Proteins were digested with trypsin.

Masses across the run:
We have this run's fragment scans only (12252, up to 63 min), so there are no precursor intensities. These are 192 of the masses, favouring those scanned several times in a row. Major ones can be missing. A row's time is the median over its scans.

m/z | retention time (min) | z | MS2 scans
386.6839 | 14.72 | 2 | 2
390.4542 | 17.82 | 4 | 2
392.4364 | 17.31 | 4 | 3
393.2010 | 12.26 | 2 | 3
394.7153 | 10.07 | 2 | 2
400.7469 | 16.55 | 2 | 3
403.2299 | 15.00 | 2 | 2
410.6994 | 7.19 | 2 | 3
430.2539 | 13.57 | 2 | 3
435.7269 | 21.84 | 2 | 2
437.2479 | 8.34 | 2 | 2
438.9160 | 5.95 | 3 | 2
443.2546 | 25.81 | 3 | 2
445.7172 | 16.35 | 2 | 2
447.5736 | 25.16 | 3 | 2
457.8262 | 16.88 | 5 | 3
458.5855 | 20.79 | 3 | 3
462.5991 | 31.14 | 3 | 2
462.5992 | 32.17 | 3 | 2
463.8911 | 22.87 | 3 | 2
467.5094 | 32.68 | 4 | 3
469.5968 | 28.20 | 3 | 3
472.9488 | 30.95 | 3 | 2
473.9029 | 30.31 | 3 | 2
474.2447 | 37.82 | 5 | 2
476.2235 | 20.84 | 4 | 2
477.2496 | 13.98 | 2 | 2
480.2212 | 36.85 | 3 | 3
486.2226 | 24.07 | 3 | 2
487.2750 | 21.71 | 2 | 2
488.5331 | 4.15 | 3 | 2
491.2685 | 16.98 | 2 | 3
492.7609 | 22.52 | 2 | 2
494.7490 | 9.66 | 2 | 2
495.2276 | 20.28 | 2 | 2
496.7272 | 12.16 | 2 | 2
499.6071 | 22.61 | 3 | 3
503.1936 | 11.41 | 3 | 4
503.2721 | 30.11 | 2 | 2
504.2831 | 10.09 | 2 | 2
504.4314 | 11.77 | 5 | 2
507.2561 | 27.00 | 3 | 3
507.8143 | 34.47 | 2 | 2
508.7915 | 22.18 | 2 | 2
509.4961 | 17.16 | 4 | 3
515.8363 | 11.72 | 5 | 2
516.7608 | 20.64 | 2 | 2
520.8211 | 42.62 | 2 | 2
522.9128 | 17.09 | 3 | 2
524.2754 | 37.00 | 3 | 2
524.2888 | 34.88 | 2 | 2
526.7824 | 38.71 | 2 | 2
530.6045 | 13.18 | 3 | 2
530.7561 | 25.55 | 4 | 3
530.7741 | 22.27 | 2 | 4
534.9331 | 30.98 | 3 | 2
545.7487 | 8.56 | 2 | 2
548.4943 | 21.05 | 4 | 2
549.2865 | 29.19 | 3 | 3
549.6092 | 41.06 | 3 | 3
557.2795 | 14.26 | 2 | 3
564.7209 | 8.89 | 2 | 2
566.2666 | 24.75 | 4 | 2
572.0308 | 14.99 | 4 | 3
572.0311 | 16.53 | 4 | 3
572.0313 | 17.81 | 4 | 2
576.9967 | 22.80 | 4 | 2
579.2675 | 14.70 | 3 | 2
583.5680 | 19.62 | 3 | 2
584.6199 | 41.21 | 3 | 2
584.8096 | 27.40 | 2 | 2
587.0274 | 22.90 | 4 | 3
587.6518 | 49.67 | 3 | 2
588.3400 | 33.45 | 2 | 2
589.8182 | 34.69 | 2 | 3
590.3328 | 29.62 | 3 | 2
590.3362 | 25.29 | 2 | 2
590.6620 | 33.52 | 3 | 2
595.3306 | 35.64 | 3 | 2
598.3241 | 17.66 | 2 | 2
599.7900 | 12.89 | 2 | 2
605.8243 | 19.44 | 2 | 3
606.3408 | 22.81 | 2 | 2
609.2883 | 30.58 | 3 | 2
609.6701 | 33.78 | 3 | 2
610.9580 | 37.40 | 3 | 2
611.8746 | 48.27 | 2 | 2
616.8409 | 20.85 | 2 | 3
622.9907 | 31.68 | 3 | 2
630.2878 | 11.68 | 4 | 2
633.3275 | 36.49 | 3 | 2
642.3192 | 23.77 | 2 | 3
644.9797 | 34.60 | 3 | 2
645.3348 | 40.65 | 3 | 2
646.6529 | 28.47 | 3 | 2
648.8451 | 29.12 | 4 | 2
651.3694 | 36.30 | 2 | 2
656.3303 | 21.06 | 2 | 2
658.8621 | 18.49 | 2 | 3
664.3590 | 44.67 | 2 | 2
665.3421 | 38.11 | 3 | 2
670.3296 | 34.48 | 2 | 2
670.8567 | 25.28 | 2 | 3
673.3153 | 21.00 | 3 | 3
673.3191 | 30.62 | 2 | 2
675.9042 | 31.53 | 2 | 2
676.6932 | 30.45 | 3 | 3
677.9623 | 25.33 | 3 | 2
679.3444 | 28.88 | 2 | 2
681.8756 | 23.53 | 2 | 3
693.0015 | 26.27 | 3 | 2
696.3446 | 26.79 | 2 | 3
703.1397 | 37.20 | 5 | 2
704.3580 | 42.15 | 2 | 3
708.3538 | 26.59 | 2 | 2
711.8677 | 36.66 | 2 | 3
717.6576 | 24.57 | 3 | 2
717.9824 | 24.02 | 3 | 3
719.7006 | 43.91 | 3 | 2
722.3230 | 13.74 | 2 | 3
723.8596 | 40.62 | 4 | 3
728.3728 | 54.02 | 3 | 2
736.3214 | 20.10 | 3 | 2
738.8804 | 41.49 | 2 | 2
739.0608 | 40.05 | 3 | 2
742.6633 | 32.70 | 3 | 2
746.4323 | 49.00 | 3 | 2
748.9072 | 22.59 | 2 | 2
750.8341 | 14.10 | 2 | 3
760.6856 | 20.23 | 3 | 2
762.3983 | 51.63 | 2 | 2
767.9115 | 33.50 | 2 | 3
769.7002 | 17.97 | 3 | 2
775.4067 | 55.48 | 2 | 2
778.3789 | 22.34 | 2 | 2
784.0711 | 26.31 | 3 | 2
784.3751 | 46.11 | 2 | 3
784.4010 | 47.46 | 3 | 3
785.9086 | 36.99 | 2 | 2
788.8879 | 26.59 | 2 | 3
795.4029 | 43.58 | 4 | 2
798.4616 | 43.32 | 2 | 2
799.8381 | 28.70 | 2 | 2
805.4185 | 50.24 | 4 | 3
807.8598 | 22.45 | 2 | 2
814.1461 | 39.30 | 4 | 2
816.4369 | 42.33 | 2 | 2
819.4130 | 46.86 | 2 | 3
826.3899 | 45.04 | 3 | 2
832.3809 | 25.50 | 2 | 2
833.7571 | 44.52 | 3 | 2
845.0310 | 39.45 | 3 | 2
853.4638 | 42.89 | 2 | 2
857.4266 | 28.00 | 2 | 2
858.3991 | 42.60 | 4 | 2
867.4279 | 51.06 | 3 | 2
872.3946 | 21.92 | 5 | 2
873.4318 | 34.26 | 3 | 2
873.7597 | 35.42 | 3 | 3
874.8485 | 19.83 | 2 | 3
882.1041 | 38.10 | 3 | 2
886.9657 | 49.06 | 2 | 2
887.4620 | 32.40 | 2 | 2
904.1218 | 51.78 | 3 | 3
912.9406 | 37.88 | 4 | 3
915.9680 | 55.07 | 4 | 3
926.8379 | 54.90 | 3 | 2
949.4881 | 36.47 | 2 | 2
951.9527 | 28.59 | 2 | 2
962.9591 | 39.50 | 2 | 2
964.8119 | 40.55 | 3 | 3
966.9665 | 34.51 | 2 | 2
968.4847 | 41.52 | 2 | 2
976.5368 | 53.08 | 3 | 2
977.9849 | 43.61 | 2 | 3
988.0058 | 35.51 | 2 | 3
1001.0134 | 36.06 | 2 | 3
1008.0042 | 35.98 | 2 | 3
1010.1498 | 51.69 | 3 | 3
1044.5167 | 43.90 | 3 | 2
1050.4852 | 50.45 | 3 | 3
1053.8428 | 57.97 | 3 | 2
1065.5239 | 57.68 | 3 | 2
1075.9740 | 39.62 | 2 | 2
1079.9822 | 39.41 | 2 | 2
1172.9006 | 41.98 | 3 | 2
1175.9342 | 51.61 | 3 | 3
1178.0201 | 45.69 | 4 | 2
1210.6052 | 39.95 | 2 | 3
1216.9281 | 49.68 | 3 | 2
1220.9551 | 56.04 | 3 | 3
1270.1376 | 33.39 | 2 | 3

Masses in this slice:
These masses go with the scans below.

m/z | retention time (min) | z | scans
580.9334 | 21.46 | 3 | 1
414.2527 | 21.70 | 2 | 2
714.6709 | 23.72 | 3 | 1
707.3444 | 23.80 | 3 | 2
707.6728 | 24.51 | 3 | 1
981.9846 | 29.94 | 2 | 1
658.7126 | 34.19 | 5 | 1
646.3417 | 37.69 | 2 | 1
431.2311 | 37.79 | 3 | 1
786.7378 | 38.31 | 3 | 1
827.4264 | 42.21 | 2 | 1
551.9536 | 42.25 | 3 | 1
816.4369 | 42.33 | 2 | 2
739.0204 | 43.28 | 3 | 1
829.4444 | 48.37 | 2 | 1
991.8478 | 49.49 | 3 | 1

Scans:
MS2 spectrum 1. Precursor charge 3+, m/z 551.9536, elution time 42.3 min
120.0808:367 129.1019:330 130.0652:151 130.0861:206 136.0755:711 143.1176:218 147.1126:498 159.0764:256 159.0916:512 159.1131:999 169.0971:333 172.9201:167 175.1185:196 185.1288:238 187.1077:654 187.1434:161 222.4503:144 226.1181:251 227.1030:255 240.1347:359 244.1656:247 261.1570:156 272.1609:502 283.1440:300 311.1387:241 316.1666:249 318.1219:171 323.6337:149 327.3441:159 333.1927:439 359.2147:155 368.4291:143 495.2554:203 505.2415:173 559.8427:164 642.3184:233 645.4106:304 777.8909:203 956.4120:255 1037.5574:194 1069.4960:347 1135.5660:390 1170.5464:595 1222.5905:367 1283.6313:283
Proposed peptide: VSALLTLAEQTGDWK with a sodium ion in place of a proton (+21.982 Da) (unlocalised)
Confidence: 90%
Assigned peaks: 129.1019: y1-18, 130.0861: y1-17, 147.1126: y1, 159.0764: int. SA, 159.0916: immonium W, 159.1131: a2, 169.0971: b2-18, 185.1288: int. AL, 187.1077: b2, 240.1347: b3-18, 272.1609: int. SAL, 316.1666: y2-17, 333.1927: y2, 505.2415: y4, 642.3184: y11(2+), 777.8909: y14(2+), 956.4120: y8, 1069.4960: y9, 1170.5464: y10, 1283.6313: y11

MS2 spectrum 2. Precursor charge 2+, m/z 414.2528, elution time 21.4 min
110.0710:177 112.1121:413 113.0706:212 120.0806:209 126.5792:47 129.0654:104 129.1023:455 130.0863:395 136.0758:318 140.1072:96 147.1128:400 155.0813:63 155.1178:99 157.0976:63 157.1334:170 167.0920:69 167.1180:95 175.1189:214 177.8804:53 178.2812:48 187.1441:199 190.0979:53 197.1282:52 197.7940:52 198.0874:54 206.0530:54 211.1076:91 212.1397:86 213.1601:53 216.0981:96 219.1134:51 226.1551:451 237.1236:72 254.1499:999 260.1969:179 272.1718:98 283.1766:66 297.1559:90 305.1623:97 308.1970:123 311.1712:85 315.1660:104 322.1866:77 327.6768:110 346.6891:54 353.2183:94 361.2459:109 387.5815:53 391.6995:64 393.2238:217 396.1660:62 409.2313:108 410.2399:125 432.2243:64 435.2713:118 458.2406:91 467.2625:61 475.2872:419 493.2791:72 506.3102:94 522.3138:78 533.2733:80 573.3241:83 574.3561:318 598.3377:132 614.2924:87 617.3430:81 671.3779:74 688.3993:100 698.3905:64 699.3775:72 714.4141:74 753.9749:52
Proposed peptide: (+26.02)-LNVGGTIK
Confidence: 90%
Assigned peaks: 112.1121: a1, 129.1023: y1-18, 130.0863: y1-17, 140.1072: b1, 147.1128: y1, 157.0976: int. VG, 198.0874: int. GGT-18, 216.0981: int. GGT, 226.1551: a2, 237.1236: b2-17, 254.1499: b2, 260.1969: y2, 315.1660: int. VGGT, 353.2183: b3, 361.2459: y3, 410.2399: b4, 467.2625: b5, 475.2872: y5, 574.3561: y6, 671.3779: y7-17, 688.3993: y7

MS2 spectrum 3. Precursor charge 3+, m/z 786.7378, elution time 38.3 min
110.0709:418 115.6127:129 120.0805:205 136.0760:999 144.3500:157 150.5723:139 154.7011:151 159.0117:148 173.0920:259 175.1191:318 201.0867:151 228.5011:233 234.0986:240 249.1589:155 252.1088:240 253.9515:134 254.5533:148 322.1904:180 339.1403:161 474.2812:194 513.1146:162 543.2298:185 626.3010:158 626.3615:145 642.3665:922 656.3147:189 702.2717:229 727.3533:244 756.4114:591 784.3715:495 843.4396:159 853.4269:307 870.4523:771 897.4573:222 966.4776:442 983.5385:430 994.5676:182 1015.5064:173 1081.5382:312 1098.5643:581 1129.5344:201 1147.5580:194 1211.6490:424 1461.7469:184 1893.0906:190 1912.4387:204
Proposed peptide: GGHSGFLAGLSYLDLNNPAGNKR
Confidence: 99%
Assigned peaks: 110.0709: immonium H, 120.0805: immonium F, 136.0760: immonium Y, 175.1191: y1, 234.0986: b3-18, 252.1088: b3, 339.1403: b4, 474.2812: y4, 543.2298: b6, 642.3665: y6, 656.3147: b7, 727.3533: b8, 756.4114: y7, 784.3715: b9, 843.4396: y16-17(2+), 853.4269: y8-17, 870.4523: y8, 897.4573: b10, 966.4776: b11-18, 983.5385: y9, 1081.5382: y10-17, 1098.5643: y10, 1129.5344: b12-18, 1147.5580: b12, 1211.6490: y11, 1461.7469: y13

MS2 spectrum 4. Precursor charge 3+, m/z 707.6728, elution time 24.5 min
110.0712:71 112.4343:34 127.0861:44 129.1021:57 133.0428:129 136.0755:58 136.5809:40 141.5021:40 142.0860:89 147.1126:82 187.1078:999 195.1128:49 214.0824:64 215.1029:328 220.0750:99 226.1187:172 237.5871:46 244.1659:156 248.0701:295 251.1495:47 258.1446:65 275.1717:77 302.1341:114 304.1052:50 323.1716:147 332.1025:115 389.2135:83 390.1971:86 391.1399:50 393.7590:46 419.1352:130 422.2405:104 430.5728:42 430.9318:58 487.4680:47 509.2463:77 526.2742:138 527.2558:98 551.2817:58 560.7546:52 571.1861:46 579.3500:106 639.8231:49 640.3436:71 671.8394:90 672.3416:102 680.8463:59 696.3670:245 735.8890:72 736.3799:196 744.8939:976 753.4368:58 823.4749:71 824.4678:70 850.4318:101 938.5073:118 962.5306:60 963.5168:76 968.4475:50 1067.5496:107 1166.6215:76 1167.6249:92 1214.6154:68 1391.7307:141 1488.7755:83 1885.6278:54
Proposed peptide: DVSC(+57.02)GNPPQVENAIIHN(+0.98)QK
Confidence: 85%
Runners-up: anything else, 15%
Assigned peaks: 110.0712: immonium H, 129.1021: y1-18, 133.0428: immonium C(cam), 147.1126: y1, 187.1078: a2, 195.1128: int. PP, 215.1029: b2, 220.0750: int. SC(+57.02)-28, 226.1187: int. PQ, 248.0701: int. SC(+57.02), 251.1495: int. IH, 258.1446: y2-17, 275.1717: y2, 302.1341: b3, 323.1716: int. PPQ, 332.1025: int. C(+57.02)GN, 390.1971: y3, 419.1352: int. SC(+57.02)GN, 422.2405: int. PPQV, 509.2463: y4-18, 527.2558: y4, 551.2817: int. PPQVE, 640.3436: y5, 696.3670: y12(2+), 735.8890: y13-18(2+), 736.3799: y13-17(2+), 744.8939: y13(2+), 753.4368: y6, 824.4678: y7, 938.5073: y8, 1067.5496: y9, 1166.6215: y10, 1167.6249: y10 13C, 1391.7307: y12, 1488.7755: y13

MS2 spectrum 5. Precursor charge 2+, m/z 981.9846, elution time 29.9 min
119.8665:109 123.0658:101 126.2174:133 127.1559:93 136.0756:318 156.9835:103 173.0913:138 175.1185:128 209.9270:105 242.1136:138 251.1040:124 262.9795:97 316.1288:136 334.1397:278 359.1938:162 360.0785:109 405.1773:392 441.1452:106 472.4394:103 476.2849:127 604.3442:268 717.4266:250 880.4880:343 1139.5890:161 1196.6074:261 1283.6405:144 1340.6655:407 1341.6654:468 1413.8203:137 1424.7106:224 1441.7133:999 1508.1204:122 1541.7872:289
Proposed peptide: YSTAVTGSGC(+57.02)VYIQTSLR
Confidence: 99%
Assigned peaks: 136.0756: immonium Y, 173.0913: int. TA, 175.1185: y1, 251.1040: b2, 334.1397: b3-18, 359.1938: int. STAV, 405.1773: b4-18, 476.2849: y4, 604.3442: y5, 717.4266: y6, 880.4880: y7, 1139.5890: y9, 1196.6074: y10, 1283.6405: y11, 1340.6655: y12, 1341.6654: y12 13C, 1441.7133: y13

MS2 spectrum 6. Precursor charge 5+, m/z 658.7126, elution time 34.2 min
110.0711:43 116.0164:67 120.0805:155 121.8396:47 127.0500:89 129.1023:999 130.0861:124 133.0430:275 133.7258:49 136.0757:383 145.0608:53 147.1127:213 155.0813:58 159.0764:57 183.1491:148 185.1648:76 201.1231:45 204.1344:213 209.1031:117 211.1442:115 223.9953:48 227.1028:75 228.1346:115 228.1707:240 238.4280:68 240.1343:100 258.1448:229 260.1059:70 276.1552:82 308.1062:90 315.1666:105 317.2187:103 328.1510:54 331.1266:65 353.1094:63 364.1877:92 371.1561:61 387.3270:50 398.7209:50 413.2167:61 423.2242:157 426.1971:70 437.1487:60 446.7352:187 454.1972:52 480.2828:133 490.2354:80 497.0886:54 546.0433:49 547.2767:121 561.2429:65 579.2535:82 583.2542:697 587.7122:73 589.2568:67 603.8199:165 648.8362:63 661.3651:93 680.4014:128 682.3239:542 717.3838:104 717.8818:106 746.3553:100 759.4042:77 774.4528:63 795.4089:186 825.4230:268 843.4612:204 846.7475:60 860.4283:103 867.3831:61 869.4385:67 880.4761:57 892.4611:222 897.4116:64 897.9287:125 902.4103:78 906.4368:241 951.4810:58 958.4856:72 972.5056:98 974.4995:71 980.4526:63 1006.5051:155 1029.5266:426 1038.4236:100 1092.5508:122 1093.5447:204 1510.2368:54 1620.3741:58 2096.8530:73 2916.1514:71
Proposed peptide: VKPTELC(+57.02)AGHLIGGTDSC(+57.02)QGDSGGPLVC(+57.02)FEK
Confidence: 90%
Assigned peaks: 110.0711: immonium H, 120.0805: immonium F, 129.1023: y1-18, 130.0861: y1-17, 133.0430: immonium C(cam), 147.1127: y1, 211.1442: b2-17, 228.1346: int. IGG, 228.1707: b2, 258.1448: y2-18, 276.1552: y2, 328.1510: int. PTE, 331.1266: int. GGTD, 423.2242: y3, 437.1487: int. C(+57.02)FE, 446.7352: y7(2+), 547.2767: b10(2+), 583.2542: y4, 603.8199: b11(2+), 682.3239: y5, 717.3838: b14(2+), 717.8818: b14(2+) 13C, 746.3553: int. PLVC(+57.02)FE, 795.4089: y6, 825.4230: b16(2+), 860.4283: b17-17(2+), 892.4611: y7, 1006.5051: y9, 1093.5447: b10

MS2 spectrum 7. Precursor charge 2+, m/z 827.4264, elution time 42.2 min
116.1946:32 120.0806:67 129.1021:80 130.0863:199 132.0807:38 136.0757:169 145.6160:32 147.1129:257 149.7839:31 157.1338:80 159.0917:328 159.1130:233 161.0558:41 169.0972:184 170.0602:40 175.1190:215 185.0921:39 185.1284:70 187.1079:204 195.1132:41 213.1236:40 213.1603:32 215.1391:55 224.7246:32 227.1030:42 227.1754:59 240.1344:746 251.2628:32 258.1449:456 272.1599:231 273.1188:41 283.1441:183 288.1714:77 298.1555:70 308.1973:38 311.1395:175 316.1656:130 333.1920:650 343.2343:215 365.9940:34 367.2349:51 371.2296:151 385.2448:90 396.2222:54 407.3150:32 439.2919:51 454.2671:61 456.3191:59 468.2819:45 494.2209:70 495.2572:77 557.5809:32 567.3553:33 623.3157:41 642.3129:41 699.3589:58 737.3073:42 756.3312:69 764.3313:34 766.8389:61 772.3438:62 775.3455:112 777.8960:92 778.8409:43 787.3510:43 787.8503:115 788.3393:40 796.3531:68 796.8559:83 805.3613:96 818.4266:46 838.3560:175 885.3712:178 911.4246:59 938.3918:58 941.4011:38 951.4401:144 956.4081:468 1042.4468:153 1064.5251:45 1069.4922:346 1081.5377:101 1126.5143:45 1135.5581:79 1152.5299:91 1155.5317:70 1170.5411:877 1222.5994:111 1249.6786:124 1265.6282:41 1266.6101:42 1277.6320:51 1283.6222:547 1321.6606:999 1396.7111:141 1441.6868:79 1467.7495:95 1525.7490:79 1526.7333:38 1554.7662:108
The same neutral mass as scan 1, in a different charge state and at about the same time. A modification may sit on another residue here, which would move the fragments between the two sites. Recurring here: that scan's y1, y2, y8, y9, y10, y11, y11(2+) and y14(2+).
Proposed peptide: VSALLTLAEQTGDWK and a sodium ion in place of a proton (+21.982 Da), position not fixed by the fragments
Confidence: 90%
Assigned peaks: 129.1021: y1-18, 130.0863: y1-17, 147.1129: y1, 157.1338: int. AL-28, 159.0917: immonium W, 159.1130: a2, 169.0972: b2-18, 185.1284: int. AL, 187.1079: b2, 215.1391: int. LT, 227.1754: int. LL, 240.1344: b3-18, 258.1449: b3, 272.1599: int. SAL, 316.1656: y2-17, 333.1920: y2, 343.2343: a4, 371.2296: b4, 385.2448: int. SALL, 567.3553: b6-18, 642.3129: y11(2+), 756.3312: y6, 777.8960: y14(2+), 818.4266: prec-18(2+), 885.3712: y7, 938.3918: y8-18, 956.4081: y8, 1069.4922: y9, 1152.5299: y10-18, 1170.5411: y10, 1283.6222: y11, 1321.6606: b13, 1396.7111: y12, 1467.7495: y13, 1554.7662: y14

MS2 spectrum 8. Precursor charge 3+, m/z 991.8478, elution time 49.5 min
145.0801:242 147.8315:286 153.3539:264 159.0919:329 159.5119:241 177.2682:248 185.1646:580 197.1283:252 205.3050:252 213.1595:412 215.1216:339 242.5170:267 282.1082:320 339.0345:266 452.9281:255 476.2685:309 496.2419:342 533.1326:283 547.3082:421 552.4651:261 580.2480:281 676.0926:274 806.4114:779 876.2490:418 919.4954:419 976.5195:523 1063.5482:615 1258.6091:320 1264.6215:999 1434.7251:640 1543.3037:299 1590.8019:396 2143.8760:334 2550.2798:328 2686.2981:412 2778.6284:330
Proposed peptide: unassigned

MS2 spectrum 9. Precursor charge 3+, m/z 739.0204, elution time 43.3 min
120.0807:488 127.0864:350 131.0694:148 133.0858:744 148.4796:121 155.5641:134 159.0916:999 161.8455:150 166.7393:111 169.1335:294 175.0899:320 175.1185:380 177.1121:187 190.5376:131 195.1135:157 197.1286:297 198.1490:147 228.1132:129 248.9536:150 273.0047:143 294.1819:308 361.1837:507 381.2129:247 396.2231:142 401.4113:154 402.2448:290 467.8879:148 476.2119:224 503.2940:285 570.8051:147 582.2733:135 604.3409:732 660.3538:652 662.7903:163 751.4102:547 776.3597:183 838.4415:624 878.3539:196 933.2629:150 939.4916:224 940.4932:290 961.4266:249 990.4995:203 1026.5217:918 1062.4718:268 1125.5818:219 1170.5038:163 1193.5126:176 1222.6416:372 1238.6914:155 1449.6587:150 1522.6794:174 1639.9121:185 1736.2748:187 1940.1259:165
Proposed peptide: AMWGDSFTPPVSTSFTTGGLR
Confidence: 99%
Assigned peaks: 120.0807: immonium F, 159.0916: immonium W, 169.1335: int. PV-28, 175.0899: a2, 175.1185: y1, 195.1135: int. PP, 197.1286: int. PV, 294.1819: int. PPV, 381.2129: int. PPVS, 402.2448: y4, 503.2940: y5, 604.3409: y6, 660.3538: y13(2+), 751.4102: y7, 838.4415: y8, 878.3539: b8-18, 939.4916: y9, 1026.5217: y10, 1125.5818: y11, 1222.6416: y12

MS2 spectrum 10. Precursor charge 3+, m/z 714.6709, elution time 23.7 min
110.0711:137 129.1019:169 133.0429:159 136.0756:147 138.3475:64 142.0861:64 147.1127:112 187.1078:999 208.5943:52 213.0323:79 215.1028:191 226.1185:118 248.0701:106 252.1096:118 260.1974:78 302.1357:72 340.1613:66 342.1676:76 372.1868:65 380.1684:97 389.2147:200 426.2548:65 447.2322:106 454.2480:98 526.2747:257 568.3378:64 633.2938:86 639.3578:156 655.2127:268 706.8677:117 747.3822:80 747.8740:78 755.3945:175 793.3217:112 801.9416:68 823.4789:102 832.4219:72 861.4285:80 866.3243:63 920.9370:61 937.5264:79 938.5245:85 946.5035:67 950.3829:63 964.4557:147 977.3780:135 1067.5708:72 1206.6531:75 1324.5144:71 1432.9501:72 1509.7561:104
Relative to scan 4, this peptide measures about 20.99 Da heavier. Shared peaks include that scan's b2, b3 and y1. Moved by the same mass, divided by the ion's charge: that scan's y12(2+) to 706.8677, y13(2+) to 755.3945.
Proposed peptide: DVSC(+57.02)GNPPQVENAIIHNQK with a sodium ion in place of a proton (+21.982 Da); the site is not settled
Confidence: 90%
Assigned peaks: 110.0711: immonium H, 129.1019: y1-18, 133.0429: immonium C(cam), 147.1127: y1, 187.1078: a2, 215.1028: b2, 226.1185: int. PQ, 248.0701: int. SC(+57.02), 252.1096: int. HN, 302.1357: b3, 372.1868: y3-17, 380.1684: int. HNQ, 389.2147: y3, 526.2747: y4, 639.3578: y5, 706.8677: y12(2+), 755.3945: y13(2+), 823.4789: y7, 920.9370: y16(2+), 937.5264: y8, 938.5245: y8 13C, 964.4557: y17(2+)

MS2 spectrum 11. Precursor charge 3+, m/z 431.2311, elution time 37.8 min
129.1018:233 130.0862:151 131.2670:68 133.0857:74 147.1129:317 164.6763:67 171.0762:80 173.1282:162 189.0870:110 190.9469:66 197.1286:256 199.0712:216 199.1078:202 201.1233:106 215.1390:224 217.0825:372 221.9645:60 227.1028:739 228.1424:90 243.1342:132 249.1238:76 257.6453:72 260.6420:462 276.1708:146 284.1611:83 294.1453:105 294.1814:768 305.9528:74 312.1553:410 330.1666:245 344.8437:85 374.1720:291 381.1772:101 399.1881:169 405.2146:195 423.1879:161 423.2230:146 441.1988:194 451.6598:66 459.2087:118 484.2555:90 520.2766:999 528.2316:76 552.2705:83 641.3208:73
Proposed peptide: ELSELSLPEFK
Confidence: 99%
Assigned peaks: 129.1018: y1-18, 130.0862: y1-17, 147.1129: y1, 173.1282: int. LS-28, 189.0870: int. SE-28, 199.0712: int. SE-18, 199.1078: int. PE-28, 201.1233: int. LS, 215.1390: a2, 217.0825: int. SE, 227.1028: int. PE, 243.1342: b2, 260.6420: y4(2+), 276.1708: y2-18, 294.1814: y2, 312.1553: b3-18, 330.1666: b3, 374.1720: int. PEF, 405.2146: y3-18, 423.2230: y3, 441.1988: b4-18, 459.2087: b4, 520.2766: y4, 641.3208: b6-18

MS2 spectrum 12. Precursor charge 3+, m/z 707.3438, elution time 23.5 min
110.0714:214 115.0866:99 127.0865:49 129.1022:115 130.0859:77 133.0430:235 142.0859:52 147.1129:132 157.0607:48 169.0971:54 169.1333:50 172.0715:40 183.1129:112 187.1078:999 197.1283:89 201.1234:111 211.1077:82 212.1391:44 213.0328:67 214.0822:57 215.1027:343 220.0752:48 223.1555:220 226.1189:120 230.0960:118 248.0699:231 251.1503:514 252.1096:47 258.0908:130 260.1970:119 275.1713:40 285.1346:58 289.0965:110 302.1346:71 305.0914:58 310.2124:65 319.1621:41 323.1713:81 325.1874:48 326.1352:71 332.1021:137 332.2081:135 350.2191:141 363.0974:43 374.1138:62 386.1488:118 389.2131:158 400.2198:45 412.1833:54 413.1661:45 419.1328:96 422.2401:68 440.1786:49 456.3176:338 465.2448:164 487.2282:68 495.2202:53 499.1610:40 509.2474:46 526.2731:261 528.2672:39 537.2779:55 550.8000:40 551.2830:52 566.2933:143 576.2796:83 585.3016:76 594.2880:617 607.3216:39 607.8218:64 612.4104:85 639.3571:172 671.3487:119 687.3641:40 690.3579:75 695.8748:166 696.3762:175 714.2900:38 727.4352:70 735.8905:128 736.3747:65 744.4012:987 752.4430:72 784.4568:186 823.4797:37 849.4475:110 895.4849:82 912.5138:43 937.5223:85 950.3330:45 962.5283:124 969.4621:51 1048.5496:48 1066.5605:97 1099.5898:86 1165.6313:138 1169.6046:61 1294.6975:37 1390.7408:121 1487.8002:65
Compared with scan 4, the neutral mass is about 0.99 Da lighter. The peaks in common include scan 4's b2, b3, y1 and y2. Shifted by that mass: that scan's y3 to 389.2131, y4 to 526.2731, y5 to 639.3571, y6 to 752.4430, y7 to 823.4797.
Proposed peptide: DVSC(+57.02)GNPPQVENAIIHNQK
Confidence: 99%
Assigned peaks: 110.0714: immonium H, 129.1022: y1-18, 130.0859: y1-17, 133.0430: immonium C(cam), 147.1129: y1, 187.1078: a2, 215.1027: b2, 275.1713: y2, 302.1346: b3, 305.0914: int. SC(+57.02)G, 323.1713: int. PPQ, 325.1874: int. PQV, 332.1021: int. C(+57.02)GN, 389.2131: y3, 419.1328: int. SC(+57.02)GN, 422.2401: int. PPQV, 509.2474: y4-17, 526.2731: y4, 551.2830: int. PPQVE, 639.3571: y5, 687.3641: y12-17(2+), 695.8748: y12(2+), 696.3762: y12(2+) 13C, 735.8905: y13-17(2+), 744.4012: y13(2+), 752.4430: y6, 823.4797: y7, 937.5223: y8, 1048.5496: y9-18, 1066.5605: y9, 1165.6313: y10, 1390.7408: y12, 1487.8002: y13

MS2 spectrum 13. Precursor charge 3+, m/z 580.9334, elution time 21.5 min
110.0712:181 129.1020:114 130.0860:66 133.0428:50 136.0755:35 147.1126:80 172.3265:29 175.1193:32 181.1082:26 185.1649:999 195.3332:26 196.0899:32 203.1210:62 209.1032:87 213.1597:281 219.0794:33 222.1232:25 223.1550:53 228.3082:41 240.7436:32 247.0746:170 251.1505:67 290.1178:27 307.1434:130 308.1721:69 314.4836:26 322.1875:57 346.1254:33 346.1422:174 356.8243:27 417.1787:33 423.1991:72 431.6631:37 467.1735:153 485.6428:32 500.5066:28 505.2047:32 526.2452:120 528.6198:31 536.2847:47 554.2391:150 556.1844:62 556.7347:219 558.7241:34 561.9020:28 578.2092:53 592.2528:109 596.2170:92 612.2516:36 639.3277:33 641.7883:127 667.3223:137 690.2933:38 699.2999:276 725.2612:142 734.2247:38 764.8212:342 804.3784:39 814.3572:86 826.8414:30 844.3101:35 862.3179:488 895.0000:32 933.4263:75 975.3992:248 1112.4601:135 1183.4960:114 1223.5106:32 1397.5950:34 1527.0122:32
Proposed peptide: LVMDVAHIHEEC(+57.02)C(+57.02)K
Confidence: 99%
Assigned peaks: 110.0712: immonium H, 129.1020: y1-18, 130.0860: y1-17, 133.0428: immonium C(cam), 147.1126: y1, 181.1082: int. AH-28, 185.1649: a2, 209.1032: int. AH, 213.1597: b2, 219.0794: int. MD-28, 223.1550: int. HI-28, 247.0746: int. MD, 251.1505: int. HI, 290.1178: y2-17, 307.1434: y2, 308.1721: int. VAH, 322.1875: int. AHI, 346.1422: int. VMD, 417.1787: int. MDVA, 423.1991: int. DVAH, 431.6631: y6(2+), 467.1735: y3, 556.1844: int. HEEC(+57.02), 556.7347: y8(2+), 578.2092: y4-18, 592.2528: y9(2+), 596.2170: y4, 641.7883: y10(2+), 690.2933: y11-18(2+), 699.2999: y11(2+), 725.2612: y5, 764.8212: y12(2+), 814.3572: y13(2+), 844.3101: y6-18, 862.3179: y6, 975.3992: y7, 1112.4601: y8, 1183.4960: y9, 1397.5950: y11

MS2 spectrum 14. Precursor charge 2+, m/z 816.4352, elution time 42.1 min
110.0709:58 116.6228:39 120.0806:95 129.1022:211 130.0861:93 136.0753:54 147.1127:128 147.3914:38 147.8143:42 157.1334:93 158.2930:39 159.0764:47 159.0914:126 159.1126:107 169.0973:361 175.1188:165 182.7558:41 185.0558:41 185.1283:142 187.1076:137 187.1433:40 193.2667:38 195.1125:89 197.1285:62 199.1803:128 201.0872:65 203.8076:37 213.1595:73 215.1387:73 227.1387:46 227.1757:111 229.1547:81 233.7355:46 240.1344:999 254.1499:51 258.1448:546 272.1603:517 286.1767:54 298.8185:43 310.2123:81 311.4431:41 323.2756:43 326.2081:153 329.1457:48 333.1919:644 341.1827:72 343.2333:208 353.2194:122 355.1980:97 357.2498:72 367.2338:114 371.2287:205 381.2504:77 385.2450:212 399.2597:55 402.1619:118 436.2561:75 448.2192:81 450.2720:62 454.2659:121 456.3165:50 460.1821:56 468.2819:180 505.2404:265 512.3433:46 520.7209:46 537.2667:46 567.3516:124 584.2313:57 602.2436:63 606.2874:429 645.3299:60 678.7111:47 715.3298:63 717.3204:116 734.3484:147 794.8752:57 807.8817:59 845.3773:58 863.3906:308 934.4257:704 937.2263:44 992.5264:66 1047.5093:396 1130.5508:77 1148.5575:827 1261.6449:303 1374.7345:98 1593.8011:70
Against scan 7, this peptide measures about 21.98 Da lighter. Recurring here: scan 7's b2, b3, b4, y1 and y2. Shifted by that mass: scan 7's y6 to 734.3484, y7 to 863.3906, y8 to 934.4257, y9 to 1047.5093, y10 to 1148.5575.
Proposed peptide: VSALLTLAEQTGDWK
Confidence: 99%
Assigned peaks: 129.1022: y1-18, 130.0861: y1-17, 147.1127: y1, 157.1334: int. AL-28, 159.0764: int. SA, 159.0914: immonium W, 159.1126: a2, 169.0973: b2-18, 185.1283: int. AL, 187.1076: b2, 187.1433: int. LT-28, 197.1285: int. LT-18, 199.1803: int. LL-28, 201.0872: int. AE, 215.1387: int. LT, 227.1757: int. LL, 240.1344: b3-18, 254.1499: int. SAL-18, 258.1448: b3, 272.1603: int. SAL, 286.1767: int. TLA, 329.1457: int. AEQ, 333.1919: y2, 343.2333: a4, 353.2194: b4-18, 371.2287: b4, 385.2450: int. SALL, 399.2597: int. ALLT, 402.1619: int. QTGD, 448.2192: y3, 460.1821: int. TGDW, 505.2404: y4, 567.3516: b6-18, 606.2874: y5, 717.3204: y6-17, 734.3484: y6, 845.3773: y7-18, 863.3906: y7, 934.4257: y8, 1047.5093: y9, 1130.5508: y10-18, 1148.5575: y10, 1261.6449: y11, 1374.7345: y12

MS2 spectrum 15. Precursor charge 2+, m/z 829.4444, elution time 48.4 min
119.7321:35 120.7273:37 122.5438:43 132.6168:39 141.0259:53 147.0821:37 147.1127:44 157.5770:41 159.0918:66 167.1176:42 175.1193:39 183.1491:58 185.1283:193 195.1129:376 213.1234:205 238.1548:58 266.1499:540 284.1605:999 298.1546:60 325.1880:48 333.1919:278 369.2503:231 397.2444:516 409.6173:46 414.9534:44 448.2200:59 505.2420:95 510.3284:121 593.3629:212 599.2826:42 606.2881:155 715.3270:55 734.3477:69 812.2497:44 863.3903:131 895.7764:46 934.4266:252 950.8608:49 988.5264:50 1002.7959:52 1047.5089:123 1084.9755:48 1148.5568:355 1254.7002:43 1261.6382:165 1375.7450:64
Against scan 14, this peptide measures about 26.02 Da heavier. Recurring here: scan 14's y4, y5, y6, y7, y8, y9, y10 and y11. Moved by the same mass: that scan's b2 to 213.1234, b3 to 284.1605, b4 to 397.2444.
Proposed peptide: (+26.02)-VSALLTLAEQTGDWK
Confidence: 90%
Assigned peaks: 147.1127: y1, 159.0918: immonium W, 185.1283: a2, 195.1129: b2-18, 213.1234: b2, 266.1499: b3-18, 284.1605: b3, 333.1919: y2, 369.2503: a4, 397.2444: b4, 448.2200: y3, 505.2420: y4, 510.3284: b5, 593.3629: b6-18, 606.2881: y5, 734.3477: y6, 863.3903: y7, 934.4266: y8, 1047.5089: y9, 1148.5568: y10, 1261.6382: y11

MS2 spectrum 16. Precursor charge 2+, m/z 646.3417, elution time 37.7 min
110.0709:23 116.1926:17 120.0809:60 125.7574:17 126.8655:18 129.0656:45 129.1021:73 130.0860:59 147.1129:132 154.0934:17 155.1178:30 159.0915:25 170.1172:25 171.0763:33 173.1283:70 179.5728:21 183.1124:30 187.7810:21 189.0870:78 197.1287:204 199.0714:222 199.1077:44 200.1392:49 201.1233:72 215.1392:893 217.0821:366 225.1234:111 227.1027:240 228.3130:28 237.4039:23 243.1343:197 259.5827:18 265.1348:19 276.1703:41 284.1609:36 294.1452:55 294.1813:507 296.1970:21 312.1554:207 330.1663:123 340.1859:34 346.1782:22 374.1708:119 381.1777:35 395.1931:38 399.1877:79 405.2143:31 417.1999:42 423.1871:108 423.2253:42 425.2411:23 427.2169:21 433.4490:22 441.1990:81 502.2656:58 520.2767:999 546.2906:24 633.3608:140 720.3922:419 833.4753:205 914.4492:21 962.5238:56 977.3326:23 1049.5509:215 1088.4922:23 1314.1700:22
The same neutral mass as scan 11, in a different charge state and at about the same time. The peaks in common include that scan's b2, b3, y1, y2, y3 and y4.
Proposed peptide: ELSELSLPEFK
Confidence: 99%
Assigned peaks: 120.0809: immonium F, 129.1021: y1-18, 130.0860: y1-17, 147.1129: y1, 173.1283: int. LS-28, 183.1124: int. LS-18, 189.0870: int. SE-28, 199.0714: int. SE-18, 199.1077: int. PE-28, 201.1233: int. LS, 215.1392: a2, 217.0821: int. SE, 225.1234: b2-18, 227.1027: int. PE, 243.1343: b2, 276.1703: y2-18, 294.1813: y2, 312.1554: b3-18, 330.1663: b3, 340.1859: int. LPE, 374.1708: int. PEF, 405.2143: y3-18, 417.1999: int. SELS, 423.2253: y3, 427.2169: int. SLPE, 441.1990: b4-18, 502.2656: y4-18, 520.2767: y4, 633.3608: y5, 720.3922: y6, 833.4753: y7, 962.5238: y8, 1049.5509: y9

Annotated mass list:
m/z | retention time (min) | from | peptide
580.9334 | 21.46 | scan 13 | LVMDVAHIHEEC(+57.02)C(+57.02)K
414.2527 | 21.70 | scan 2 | (+26.02)-LNVGGTIK
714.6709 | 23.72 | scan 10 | DVSC(+57.02)GNPPQVENAIIHNQK with a sodium ion in place of a proton (+21.982 Da) (unlocalised)
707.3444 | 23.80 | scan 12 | DVSC(+57.02)GNPPQVENAIIHNQK
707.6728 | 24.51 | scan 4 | DVSC(+57.02)GNPPQVENAIIHN(+0.98)QK
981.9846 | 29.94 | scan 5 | YSTAVTGSGC(+57.02)VYIQTSLR
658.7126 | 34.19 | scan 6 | VKPTELC(+57.02)AGHLIGGTDSC(+57.02)QGDSGGPLVC(+57.02)FEK
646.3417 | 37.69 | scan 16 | ELSELSLPEFK
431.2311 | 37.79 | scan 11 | ELSELSLPEFK
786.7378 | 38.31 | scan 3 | GGHSGFLAGLSYLDLNNPAGNKR
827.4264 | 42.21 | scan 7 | VSALLTLAEQTGDWK with a sodium ion in place of a proton (+21.982 Da); the site is not settled
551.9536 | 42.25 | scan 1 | VSALLTLAEQTGDWK with a sodium ion in place of a proton (+21.982 Da); the site is not settled
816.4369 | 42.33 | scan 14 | VSALLTLAEQTGDWK
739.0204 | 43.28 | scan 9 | AMWGDSFTPPVSTSFTTGGLR
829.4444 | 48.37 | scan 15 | (+26.02)-VSALLTLAEQTGDWK
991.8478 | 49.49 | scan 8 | unknown